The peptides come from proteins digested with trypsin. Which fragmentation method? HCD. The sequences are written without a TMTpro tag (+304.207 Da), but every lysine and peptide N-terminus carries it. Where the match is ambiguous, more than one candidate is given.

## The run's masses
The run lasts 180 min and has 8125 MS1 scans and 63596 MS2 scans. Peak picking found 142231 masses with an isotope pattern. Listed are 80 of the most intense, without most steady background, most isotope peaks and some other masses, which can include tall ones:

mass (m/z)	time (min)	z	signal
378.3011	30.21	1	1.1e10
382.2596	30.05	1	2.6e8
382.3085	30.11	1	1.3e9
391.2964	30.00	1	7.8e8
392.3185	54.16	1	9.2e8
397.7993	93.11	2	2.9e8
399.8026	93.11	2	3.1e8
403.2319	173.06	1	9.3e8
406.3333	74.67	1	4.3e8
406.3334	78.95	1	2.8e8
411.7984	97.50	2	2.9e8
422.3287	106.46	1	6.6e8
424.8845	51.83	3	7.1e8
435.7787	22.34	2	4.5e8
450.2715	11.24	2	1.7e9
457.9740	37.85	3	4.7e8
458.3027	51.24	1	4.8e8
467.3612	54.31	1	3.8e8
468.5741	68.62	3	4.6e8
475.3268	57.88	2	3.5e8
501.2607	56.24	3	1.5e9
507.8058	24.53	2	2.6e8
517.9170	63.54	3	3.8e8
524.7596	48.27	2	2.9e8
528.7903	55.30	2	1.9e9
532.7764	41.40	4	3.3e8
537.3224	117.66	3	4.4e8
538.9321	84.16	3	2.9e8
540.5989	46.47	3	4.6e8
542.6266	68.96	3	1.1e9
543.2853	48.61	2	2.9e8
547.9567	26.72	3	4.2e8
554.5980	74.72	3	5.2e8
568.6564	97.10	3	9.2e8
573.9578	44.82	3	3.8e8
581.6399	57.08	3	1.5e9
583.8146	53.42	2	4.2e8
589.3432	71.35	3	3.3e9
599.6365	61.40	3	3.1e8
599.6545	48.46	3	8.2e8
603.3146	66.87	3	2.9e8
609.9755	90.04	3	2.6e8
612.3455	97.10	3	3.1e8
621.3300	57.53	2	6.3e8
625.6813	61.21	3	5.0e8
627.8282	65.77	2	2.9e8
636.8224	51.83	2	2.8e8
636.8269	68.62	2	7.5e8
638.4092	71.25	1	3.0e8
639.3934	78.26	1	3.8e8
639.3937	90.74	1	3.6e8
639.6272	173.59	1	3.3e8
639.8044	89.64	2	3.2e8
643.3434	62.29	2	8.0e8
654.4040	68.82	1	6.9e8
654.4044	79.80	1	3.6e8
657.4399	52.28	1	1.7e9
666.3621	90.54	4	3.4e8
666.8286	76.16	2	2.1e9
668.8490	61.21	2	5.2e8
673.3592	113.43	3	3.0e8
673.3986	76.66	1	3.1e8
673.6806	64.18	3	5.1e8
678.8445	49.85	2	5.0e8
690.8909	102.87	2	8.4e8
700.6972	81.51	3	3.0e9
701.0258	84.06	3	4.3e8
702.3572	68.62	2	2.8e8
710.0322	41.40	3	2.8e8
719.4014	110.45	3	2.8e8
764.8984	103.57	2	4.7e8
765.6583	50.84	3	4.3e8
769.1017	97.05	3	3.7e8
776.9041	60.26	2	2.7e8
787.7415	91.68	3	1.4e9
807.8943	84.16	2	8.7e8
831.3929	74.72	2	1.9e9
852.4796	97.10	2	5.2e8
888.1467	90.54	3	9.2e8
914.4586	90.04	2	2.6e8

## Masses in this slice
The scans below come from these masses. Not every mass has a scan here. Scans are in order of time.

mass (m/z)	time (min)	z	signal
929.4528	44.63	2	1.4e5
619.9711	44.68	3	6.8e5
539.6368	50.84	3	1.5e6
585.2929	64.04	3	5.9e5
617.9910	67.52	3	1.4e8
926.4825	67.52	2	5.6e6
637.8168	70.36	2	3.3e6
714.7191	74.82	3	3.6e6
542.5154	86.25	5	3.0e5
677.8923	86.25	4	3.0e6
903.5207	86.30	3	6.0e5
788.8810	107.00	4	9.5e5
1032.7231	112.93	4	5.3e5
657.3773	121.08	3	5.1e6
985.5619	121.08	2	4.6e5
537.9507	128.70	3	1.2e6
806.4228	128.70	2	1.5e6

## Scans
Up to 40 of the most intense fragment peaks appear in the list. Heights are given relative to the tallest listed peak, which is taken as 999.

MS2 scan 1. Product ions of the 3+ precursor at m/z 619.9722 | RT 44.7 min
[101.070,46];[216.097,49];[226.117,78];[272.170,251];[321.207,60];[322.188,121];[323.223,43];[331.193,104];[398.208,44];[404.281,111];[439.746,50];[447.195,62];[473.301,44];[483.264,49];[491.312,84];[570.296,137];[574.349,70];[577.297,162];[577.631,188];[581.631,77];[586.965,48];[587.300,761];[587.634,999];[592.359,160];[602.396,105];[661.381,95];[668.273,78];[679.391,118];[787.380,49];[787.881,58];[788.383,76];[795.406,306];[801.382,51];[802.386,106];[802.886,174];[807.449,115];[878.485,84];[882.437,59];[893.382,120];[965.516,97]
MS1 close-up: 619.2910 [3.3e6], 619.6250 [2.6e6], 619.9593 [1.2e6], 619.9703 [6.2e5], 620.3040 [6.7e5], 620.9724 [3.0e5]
Fragment ions:
mz,ion
272.170,y2 +PR
668.273,y6
893.382,y8 +PQ
447.195,y8++
404.281,b1 +V
491.312,b2 +S
592.359,b3 +T
679.391,b4 +S
807.449,b5 +Q
878.485,b6 +A
965.516,b7 +S
483.264,y5-H3PO4
570.296,y6-H3PO4
795.406,y8-H3PO4
398.208,y8-H3PO4++
882.437,y9-H3PO4
473.301,b2-H2O
574.349,b3-H2O
661.381,b4-H2O
101.070,imm(Q)
Top hit: VSTSQASPQSAAS[Phospho]PR (prob. 85%); VSTSQASPQS[Phospho]AASPR (prob. 10%)

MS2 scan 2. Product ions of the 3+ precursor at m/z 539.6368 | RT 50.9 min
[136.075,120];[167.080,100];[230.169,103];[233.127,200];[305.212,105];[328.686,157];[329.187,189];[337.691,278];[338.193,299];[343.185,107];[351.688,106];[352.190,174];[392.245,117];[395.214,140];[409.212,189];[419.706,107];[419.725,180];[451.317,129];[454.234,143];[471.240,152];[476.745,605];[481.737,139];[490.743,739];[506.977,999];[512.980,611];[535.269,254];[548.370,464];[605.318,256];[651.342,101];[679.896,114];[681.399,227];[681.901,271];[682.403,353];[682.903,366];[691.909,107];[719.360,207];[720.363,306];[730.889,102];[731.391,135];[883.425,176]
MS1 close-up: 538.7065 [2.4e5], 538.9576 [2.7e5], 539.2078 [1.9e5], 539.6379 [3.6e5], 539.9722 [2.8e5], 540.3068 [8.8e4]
Fragment ions: no ion series assigned
Top hit: no peptide assigned

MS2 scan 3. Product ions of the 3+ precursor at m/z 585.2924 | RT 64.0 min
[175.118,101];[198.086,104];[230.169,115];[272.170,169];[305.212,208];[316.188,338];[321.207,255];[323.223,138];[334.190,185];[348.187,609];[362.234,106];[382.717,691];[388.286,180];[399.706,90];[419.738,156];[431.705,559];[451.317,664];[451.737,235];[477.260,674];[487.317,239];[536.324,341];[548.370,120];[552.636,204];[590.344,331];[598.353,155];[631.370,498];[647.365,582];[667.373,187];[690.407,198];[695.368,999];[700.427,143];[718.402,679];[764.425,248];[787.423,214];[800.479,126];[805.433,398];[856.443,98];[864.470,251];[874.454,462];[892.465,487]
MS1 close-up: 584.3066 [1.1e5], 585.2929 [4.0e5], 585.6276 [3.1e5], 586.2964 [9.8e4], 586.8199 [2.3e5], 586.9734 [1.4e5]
Fragment ions:
mz,ion
451.317,y1 +K
598.353,y2 +M[Oxidation]
431.705,y4++ +PS[Phospho]
362.234,b1 +G
477.260,b2 +D
590.344,b3 +L
647.365,b4 +G
718.402,b5 +A
805.433,b6 +S
892.465,b7 +S
667.373,y3-H3PO4
334.190,y3-H3PO4++
764.425,y4-H3PO4
382.717,y4-H3PO4++
399.706,y4-CH4SO++
787.423,b6-H2O
874.454,b7-H2O
690.407,a5
864.470,a7
552.636,parent-H3PO4+++
305.212,whole tag
Top hit: GDLGASSPS[Phospho]M[Oxidation]K (prob. 99%)

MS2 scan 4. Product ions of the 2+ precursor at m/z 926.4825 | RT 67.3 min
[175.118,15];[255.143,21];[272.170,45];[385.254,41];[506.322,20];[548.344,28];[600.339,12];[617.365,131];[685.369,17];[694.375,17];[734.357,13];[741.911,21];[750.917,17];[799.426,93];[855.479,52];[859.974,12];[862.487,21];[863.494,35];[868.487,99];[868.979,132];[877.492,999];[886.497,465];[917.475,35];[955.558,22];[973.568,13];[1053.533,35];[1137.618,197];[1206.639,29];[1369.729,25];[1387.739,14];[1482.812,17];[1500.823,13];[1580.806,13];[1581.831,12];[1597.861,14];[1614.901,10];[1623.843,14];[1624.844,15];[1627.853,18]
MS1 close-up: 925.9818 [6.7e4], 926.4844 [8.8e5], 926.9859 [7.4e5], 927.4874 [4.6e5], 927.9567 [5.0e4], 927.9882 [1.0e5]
Fragment ions:
mz,ion
175.118,y1 +R
272.170,y2 +P
385.254,y3 +I
799.426,y7
1137.618,y10 +PLQ
548.344,b2 +SR
1053.533,b6
734.357,b10++
255.143,y2-NH3
1206.639,y11-H3PO4
617.365,b3-H3PO4
955.558,b6-H3PO4
1369.729,b10-H3PO4
685.369,b10-H3PO4++
1482.812,b11-H3PO4
741.911,b11-H3PO4++
877.492,parent-H3PO4++
917.475,parent-H2O++
Top hit: SRS[Phospho]PLQPTSEIPR (prob. 99%)

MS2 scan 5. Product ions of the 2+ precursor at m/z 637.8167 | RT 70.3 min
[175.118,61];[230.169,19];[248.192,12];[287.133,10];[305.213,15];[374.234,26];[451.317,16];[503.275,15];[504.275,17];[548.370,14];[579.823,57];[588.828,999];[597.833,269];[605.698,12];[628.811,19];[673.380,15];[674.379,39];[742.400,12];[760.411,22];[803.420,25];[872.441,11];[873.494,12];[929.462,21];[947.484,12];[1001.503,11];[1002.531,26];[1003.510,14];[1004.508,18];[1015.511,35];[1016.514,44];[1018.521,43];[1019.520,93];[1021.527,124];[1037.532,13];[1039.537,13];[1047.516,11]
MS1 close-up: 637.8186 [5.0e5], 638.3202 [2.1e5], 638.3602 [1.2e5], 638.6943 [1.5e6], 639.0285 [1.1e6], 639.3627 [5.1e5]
Fragment ions:
mz,ion
175.118,y1 +R
504.275,y4 +SLE
674.379,y6 +GL
803.420,y7 +E
287.133,y2-NH3
503.275,b2-H3PO4
673.380,b4-H3PO4
760.411,b5-H3PO4
873.494,b6-H3PO4
1002.531,b7-H3PO4
588.828,parent-H3PO4++
628.811,parent-H2O++
305.213,whole tag
Top hit: S[Phospho]EGLSLER (prob. 95%)

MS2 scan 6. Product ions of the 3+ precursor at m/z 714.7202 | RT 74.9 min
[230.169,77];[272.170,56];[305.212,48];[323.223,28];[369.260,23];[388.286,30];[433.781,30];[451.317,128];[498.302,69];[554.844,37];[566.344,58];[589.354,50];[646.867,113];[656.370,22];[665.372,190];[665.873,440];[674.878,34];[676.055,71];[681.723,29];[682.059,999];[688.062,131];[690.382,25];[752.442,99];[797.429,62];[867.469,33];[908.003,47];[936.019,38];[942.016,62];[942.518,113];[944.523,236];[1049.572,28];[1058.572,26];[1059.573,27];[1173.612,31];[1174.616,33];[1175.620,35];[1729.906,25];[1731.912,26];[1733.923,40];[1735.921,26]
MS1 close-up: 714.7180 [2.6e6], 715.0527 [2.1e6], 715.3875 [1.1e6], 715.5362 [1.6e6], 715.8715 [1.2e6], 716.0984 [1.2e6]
Fragment ions:
mz,ion
451.317,y1 +K
566.344,y2 +D
752.442,y4 +SV
867.469,y5 +D
369.260,b1++ +K
433.781,b2++ +E
498.302,b3++ +E
554.844,b4++ +L
1049.572,y7-H3PO4
589.354,b5-H3PO4++
646.867,b6-H3PO4++
690.382,b7-H3PO4++
797.429,b9-H3PO4++
682.059,parent-H3PO4+++
305.212,whole tag
Top hit: KEELS[Phospho]DSVDK (prob. 99%)

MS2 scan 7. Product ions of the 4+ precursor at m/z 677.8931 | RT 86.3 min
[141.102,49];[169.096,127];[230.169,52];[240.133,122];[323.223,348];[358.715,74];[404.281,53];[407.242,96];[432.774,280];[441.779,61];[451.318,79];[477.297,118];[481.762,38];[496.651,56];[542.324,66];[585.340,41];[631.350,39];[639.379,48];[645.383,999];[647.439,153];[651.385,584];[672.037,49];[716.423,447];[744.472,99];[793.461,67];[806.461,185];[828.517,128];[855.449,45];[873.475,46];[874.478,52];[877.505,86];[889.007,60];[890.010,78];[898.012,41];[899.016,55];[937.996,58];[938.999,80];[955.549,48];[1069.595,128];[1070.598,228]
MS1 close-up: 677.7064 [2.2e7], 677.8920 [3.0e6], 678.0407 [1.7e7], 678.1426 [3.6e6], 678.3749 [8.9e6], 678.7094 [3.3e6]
Fragment ions:
mz,ion
451.318,y1 +K
647.439,y3 +PV
793.461,y8++
877.505,y10++ +PA
585.340,y10+++
477.297,b2 +TA
645.383,b4 +PA
716.423,b5 +A
955.549,b8 +PAA
744.472,y8-H3PO4++
828.517,y10-H3PO4++
141.102,int(AP-CO)
169.096,int(AP)
240.133,int(APA)
Top hit: TAPAAPAAPAPVEKT[Phospho]PVK (prob. 90%)

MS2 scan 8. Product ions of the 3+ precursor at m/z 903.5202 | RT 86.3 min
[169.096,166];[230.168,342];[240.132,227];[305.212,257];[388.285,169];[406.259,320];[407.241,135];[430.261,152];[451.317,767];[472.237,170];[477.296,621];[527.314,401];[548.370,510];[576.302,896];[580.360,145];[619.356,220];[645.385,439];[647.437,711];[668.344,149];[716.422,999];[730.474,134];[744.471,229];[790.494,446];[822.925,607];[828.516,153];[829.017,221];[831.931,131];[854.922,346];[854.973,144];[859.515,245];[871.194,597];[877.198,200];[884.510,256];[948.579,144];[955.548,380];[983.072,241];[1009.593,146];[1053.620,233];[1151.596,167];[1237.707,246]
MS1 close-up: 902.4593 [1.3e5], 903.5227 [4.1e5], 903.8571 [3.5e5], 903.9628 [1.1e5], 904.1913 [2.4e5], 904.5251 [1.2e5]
Same neutral mass as scan 7, in a different charge state and at about the same time. Recurring here: scan 7's b2, b4, b5, b8, y1 and y3.
Fragment ions:
mz,ion
451.317,y1 +K
647.437,y3 +PV
406.259,b1 +T
477.296,b2 +A
645.385,b4 +PA
716.422,b5 +A
884.510,b7 +PA
955.548,b8 +A
730.474,y4-H3PO4
744.471,y8-H3PO4++
828.516,y10-H3PO4++
240.132,int(APA)
305.212,whole tag
829.017,y10-H3PO4++ isotope
Top hit: TAPAAPAAPAPVEKT[Phospho]PVK (prob. 99%)

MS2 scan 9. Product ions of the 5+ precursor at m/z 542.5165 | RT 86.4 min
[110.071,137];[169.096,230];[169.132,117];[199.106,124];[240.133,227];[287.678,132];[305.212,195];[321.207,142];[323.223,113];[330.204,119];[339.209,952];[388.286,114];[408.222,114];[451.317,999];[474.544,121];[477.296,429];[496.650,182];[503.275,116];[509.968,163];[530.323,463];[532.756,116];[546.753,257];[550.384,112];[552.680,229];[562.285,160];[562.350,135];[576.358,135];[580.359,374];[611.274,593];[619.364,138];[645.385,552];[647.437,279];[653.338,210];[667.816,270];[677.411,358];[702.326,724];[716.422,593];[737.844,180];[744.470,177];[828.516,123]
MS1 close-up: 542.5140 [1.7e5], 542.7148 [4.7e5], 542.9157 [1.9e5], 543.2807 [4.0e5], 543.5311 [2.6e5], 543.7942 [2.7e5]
The same neutral mass as scan 7, at another charge and at about the same time. Shared peaks include that scan's b2, b4, b5, y1 and y3.
Fragment ions:
mz,ion
451.317,y1 +K
550.384,y2 +V
647.437,y3 +P
477.296,b2 +TA
645.385,b4 +PA
716.422,b5 +A
744.470,y8-H3PO4++
828.516,y10-H3PO4++
240.133,int(APA)
408.222,int(PAAPA)
305.212,whole tag
Top hit: TAPAAPAAPAPVEKT[Phospho]PVK (prob. 90%)

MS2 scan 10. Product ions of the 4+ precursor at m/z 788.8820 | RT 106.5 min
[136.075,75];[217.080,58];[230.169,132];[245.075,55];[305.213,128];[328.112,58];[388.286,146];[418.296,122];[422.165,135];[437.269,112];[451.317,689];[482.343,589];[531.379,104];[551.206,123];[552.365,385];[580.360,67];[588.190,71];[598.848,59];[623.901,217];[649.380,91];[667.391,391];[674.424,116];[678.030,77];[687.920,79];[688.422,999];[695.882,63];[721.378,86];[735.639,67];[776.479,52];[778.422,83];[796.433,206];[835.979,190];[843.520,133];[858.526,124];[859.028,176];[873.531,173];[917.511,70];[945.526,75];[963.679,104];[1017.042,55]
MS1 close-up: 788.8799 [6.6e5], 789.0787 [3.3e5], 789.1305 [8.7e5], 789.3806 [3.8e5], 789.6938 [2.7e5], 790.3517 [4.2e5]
Fragment ions:
mz,ion
451.317,y1 +K
552.365,y2 +T
667.391,y3 +D
796.433,y4 +E
418.296,b1 +L
531.379,b2 +L
963.679,b3 +K
482.343,b3++
623.901,b6++ +PGE
688.422,b7++ +E
649.380,y3-H2O
778.422,y4-H2O
835.979,b10-H3PO4++
917.511,b11-H3PO4++
217.080,int(DT)
245.075,int(DE)
136.075,imm(Y)
305.213,whole tag
Top hit: LLKPGEEPS[Phospho]EYT[Phospho]DEEDTK (prob. 75%); LLKPGEEPS[Phospho]EY[Phospho]TDEEDTK (prob. 20%)

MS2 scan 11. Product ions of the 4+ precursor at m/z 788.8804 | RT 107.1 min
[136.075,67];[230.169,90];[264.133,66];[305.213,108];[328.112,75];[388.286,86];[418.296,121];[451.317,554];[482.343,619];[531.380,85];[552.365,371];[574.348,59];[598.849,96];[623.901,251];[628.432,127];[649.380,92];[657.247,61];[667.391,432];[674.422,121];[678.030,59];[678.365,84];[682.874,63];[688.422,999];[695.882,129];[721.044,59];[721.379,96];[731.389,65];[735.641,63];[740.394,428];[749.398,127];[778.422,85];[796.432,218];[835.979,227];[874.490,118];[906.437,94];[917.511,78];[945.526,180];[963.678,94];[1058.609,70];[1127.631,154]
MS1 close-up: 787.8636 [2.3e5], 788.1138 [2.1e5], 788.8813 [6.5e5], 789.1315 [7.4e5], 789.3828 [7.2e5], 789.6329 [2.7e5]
Fragment ions:
mz,ion
451.317,y1 +K
552.365,y2 +T
667.391,y3 +D
796.432,y4 +E
418.296,b1 +L
531.380,b2 +L
963.678,b3 +K
482.343,b3++
623.901,b6++ +PGE
688.422,b7++ +E
649.380,y3-H2O
778.422,y4-H2O
835.979,b10-H3PO4++
917.511,b11-H3PO4++
136.075,imm(Y)
305.213,whole tag
Top hit: LLKPGEEPS[Phospho]EYT[Phospho]DEEDTK (prob. 75%); LLKPGEEPS[Phospho]EY[Phospho]TDEEDTK (prob. 20%)

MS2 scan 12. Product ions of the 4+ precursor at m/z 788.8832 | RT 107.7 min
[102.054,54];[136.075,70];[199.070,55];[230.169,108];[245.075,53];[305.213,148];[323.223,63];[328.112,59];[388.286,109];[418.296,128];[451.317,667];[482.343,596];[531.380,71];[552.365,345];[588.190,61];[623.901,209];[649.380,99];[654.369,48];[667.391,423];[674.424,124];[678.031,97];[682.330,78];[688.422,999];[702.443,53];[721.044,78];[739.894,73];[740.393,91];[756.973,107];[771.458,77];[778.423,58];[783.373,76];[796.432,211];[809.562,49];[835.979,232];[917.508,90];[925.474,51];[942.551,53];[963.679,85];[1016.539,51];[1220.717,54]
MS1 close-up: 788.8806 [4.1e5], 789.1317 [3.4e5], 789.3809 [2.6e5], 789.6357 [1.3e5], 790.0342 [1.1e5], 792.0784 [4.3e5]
Fragment ions:
mz,ion
451.317,y1 +K
552.365,y2 +T
667.391,y3 +D
796.432,y4 +E
925.474,y5 +E
418.296,b1 +L
531.380,b2 +L
963.679,b3 +K
482.343,b3++
623.901,b6++ +PGE
688.422,b7++ +E
649.380,y3-H2O
778.423,y4-H2O
771.458,b9-H3PO4++
835.979,b10-H3PO4++
917.508,b11-H3PO4++
245.075,int(DE)
102.054,imm(E)
136.075,imm(Y)
305.213,whole tag
Top hit: LLKPGEEPS[Phospho]EYT[Phospho]DEEDTK (prob. 75%); LLKPGEEPS[Phospho]EY[Phospho]TDEEDTK (prob. 20%)

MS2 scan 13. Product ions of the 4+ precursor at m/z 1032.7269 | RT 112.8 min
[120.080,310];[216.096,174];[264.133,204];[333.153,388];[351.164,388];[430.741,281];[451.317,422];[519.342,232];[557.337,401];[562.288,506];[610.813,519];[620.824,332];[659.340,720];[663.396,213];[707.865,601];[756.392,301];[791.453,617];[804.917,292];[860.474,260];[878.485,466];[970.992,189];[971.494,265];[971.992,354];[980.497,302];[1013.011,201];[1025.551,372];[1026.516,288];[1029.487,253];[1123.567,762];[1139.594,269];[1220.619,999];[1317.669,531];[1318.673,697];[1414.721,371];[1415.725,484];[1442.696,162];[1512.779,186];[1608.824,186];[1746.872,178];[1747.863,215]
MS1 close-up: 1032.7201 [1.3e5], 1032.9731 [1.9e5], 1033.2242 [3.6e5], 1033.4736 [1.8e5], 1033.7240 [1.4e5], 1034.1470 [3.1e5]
Fragment ions:
mz,ion
557.337,y5
1026.516,y9
1123.567,y10 +P
562.288,y10++
1220.619,y11 +P
610.813,y11++
1317.669,y12 +P
659.340,y12++
1414.721,y13 +P
707.865,y13++
756.392,y14++ +P
1608.824,y15 +P
804.917,y15++
519.342,b2 +TL
663.396,b4 +GS
791.453,b5 +Q
878.485,b6 +S
1025.551,b7 +F
1139.594,b8 +N
1442.696,b11 +TSD
860.474,b6-H2O
216.096,int(SQ)
120.080,imm(F)
1318.673,y12 isotope
1415.725,y13 isotope
Top hit: TLGSQSFNTSDSTM[Oxidation]LT[Phospho]PPSS[Phospho]PPPPPPPNEEPATLR (prob. 30%); TLGSQSFNTSDSTM[Oxidation]LTPPS[Phospho]S[Phospho]PPPPPPPNEEPATLR (prob. 10%); TLGSQSFNTSDS[Phospho]TM[Oxidation]LTPPSS[Phospho]PPPPPPPNEEPATLR (prob. 10%); TLGSQSFNTSDS[Phospho]TM[Oxidation]LT[Phospho]PPSSPPPPPPPNEEPATLR (prob. 10%)

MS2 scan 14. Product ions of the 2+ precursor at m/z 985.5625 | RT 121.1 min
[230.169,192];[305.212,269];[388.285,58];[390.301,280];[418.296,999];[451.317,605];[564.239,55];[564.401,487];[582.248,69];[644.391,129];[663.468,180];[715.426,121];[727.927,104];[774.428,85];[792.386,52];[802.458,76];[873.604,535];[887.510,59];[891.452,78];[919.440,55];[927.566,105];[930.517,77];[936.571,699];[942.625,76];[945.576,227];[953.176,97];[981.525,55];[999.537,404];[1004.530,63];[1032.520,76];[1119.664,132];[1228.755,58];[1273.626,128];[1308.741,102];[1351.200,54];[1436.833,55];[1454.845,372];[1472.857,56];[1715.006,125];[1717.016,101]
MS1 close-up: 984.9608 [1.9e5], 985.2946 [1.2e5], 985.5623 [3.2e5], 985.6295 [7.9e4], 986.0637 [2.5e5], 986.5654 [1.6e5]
Fragment ions:
mz,ion
451.317,y1 +K
564.401,y2 +L
663.468,y3 +V
873.604,y5 +PL
418.296,b1 +L
644.391,b3 +PE
715.426,b4 +A
802.458,b5 +S
930.517,b6 +Q
942.625,y6-H3PO4
1228.755,y9-H3PO4
1454.845,y11-H3PO4
727.927,y11-H3PO4++
999.537,b7-H3PO4
1308.741,b10-H3PO4
390.301,a1
936.571,parent-H3PO4++
305.212,whole tag
Top hit: LPEASQS[Phospho]PLVLK (prob. 99%)

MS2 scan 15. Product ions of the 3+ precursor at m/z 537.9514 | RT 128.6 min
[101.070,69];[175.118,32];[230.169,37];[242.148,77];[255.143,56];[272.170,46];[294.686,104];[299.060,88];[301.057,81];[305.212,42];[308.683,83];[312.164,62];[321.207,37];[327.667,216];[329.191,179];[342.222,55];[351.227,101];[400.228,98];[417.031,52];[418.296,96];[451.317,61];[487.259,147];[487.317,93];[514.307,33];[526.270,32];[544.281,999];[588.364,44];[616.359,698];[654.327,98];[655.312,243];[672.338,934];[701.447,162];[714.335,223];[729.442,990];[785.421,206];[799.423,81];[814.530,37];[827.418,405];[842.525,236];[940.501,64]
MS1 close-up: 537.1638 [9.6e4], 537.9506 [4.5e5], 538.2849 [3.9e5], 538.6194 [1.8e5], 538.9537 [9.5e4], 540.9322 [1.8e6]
Fragment ions:
mz,ion
175.118,y1 +R
272.170,y2 +P
329.191,y3 +G
400.228,y4 +A
487.259,y5 +S
544.281,y6 +G
672.338,y7 +Q
785.421,y8 +L
418.296,b1 +I
714.335,b3 +S[Phospho]E
827.418,b4 +L
940.501,b5 +L
255.143,y2-NH3
312.164,y3-NH3
526.270,y6-H2O
654.327,y7-H2O
655.312,y7-NH3
327.667,y7-H2O++
487.317,b2-H3PO4
616.359,b3-H3PO4
729.442,b4-H3PO4
842.525,b5-H3PO4
799.423,a4
242.148,int(LQ)
101.070,imm(Q)
305.212,whole tag
Top hit: IS[Phospho]ELLQGSAGPR (prob. 99%)

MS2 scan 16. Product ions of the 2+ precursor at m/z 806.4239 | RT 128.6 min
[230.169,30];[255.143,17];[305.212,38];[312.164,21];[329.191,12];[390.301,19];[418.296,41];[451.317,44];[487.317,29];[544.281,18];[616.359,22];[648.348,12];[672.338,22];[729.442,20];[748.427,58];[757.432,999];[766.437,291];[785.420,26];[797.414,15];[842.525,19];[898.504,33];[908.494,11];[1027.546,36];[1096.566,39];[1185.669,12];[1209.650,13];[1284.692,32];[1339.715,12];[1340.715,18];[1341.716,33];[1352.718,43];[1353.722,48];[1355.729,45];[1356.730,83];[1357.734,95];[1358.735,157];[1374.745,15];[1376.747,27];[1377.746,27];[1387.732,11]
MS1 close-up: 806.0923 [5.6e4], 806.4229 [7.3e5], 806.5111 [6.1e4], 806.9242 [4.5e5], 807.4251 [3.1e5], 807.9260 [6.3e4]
Same neutral mass as scan 15, at another charge and at about the same time. Recurring here: scan 15's b1, y3, y6, y7 and y8.
Fragment ions:
mz,ion
329.191,y3 +GPR
544.281,y6 +GSA
672.338,y7 +Q
785.420,y8 +L
898.504,y9 +L
1027.546,y10 +E
418.296,b1 +I
255.143,y2-NH3
312.164,y3-NH3
1096.566,y11-H3PO4
487.317,b2-H3PO4
616.359,b3-H3PO4
729.442,b4-H3PO4
842.525,b5-H3PO4
1185.669,b9-H3PO4
390.301,a1
757.432,parent-H3PO4++
797.414,parent-H2O++
305.212,whole tag
Top hit: IS[Phospho]ELLQGSAGPR (prob. 99%)

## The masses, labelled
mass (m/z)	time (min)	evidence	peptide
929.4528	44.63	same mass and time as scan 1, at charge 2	VSTSQASPQSAAS[Phospho]PR (site uncertain)
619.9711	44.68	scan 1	VSTSQASPQSAAS[Phospho]PR (site uncertain)
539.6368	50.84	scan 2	no label
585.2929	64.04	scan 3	GDLGASSPS[Phospho]M[Oxidation]K
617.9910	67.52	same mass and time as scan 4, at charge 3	SRS[Phospho]PLQPTSEIPR
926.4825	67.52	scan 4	SRS[Phospho]PLQPTSEIPR
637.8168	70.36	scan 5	S[Phospho]EGLSLER
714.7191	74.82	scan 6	KEELS[Phospho]DSVDK
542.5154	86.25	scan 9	TAPAAPAAPAPVEKT[Phospho]PVK
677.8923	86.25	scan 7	TAPAAPAAPAPVEKT[Phospho]PVK
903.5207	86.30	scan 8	TAPAAPAAPAPVEKT[Phospho]PVK
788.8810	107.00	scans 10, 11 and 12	LLKPGEEPS[Phospho]EYT[Phospho]DEEDTK (site uncertain)
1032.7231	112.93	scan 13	TLGSQSFNTSDSTM[Oxidation]LT[Phospho]PPSS[Phospho]PPPPPPPNEEPATLR (only a guess)
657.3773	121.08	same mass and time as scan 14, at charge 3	LPEASQS[Phospho]PLVLK
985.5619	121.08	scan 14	LPEASQS[Phospho]PLVLK
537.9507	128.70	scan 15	IS[Phospho]ELLQGSAGPR
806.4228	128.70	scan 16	IS[Phospho]ELLQGSAGPR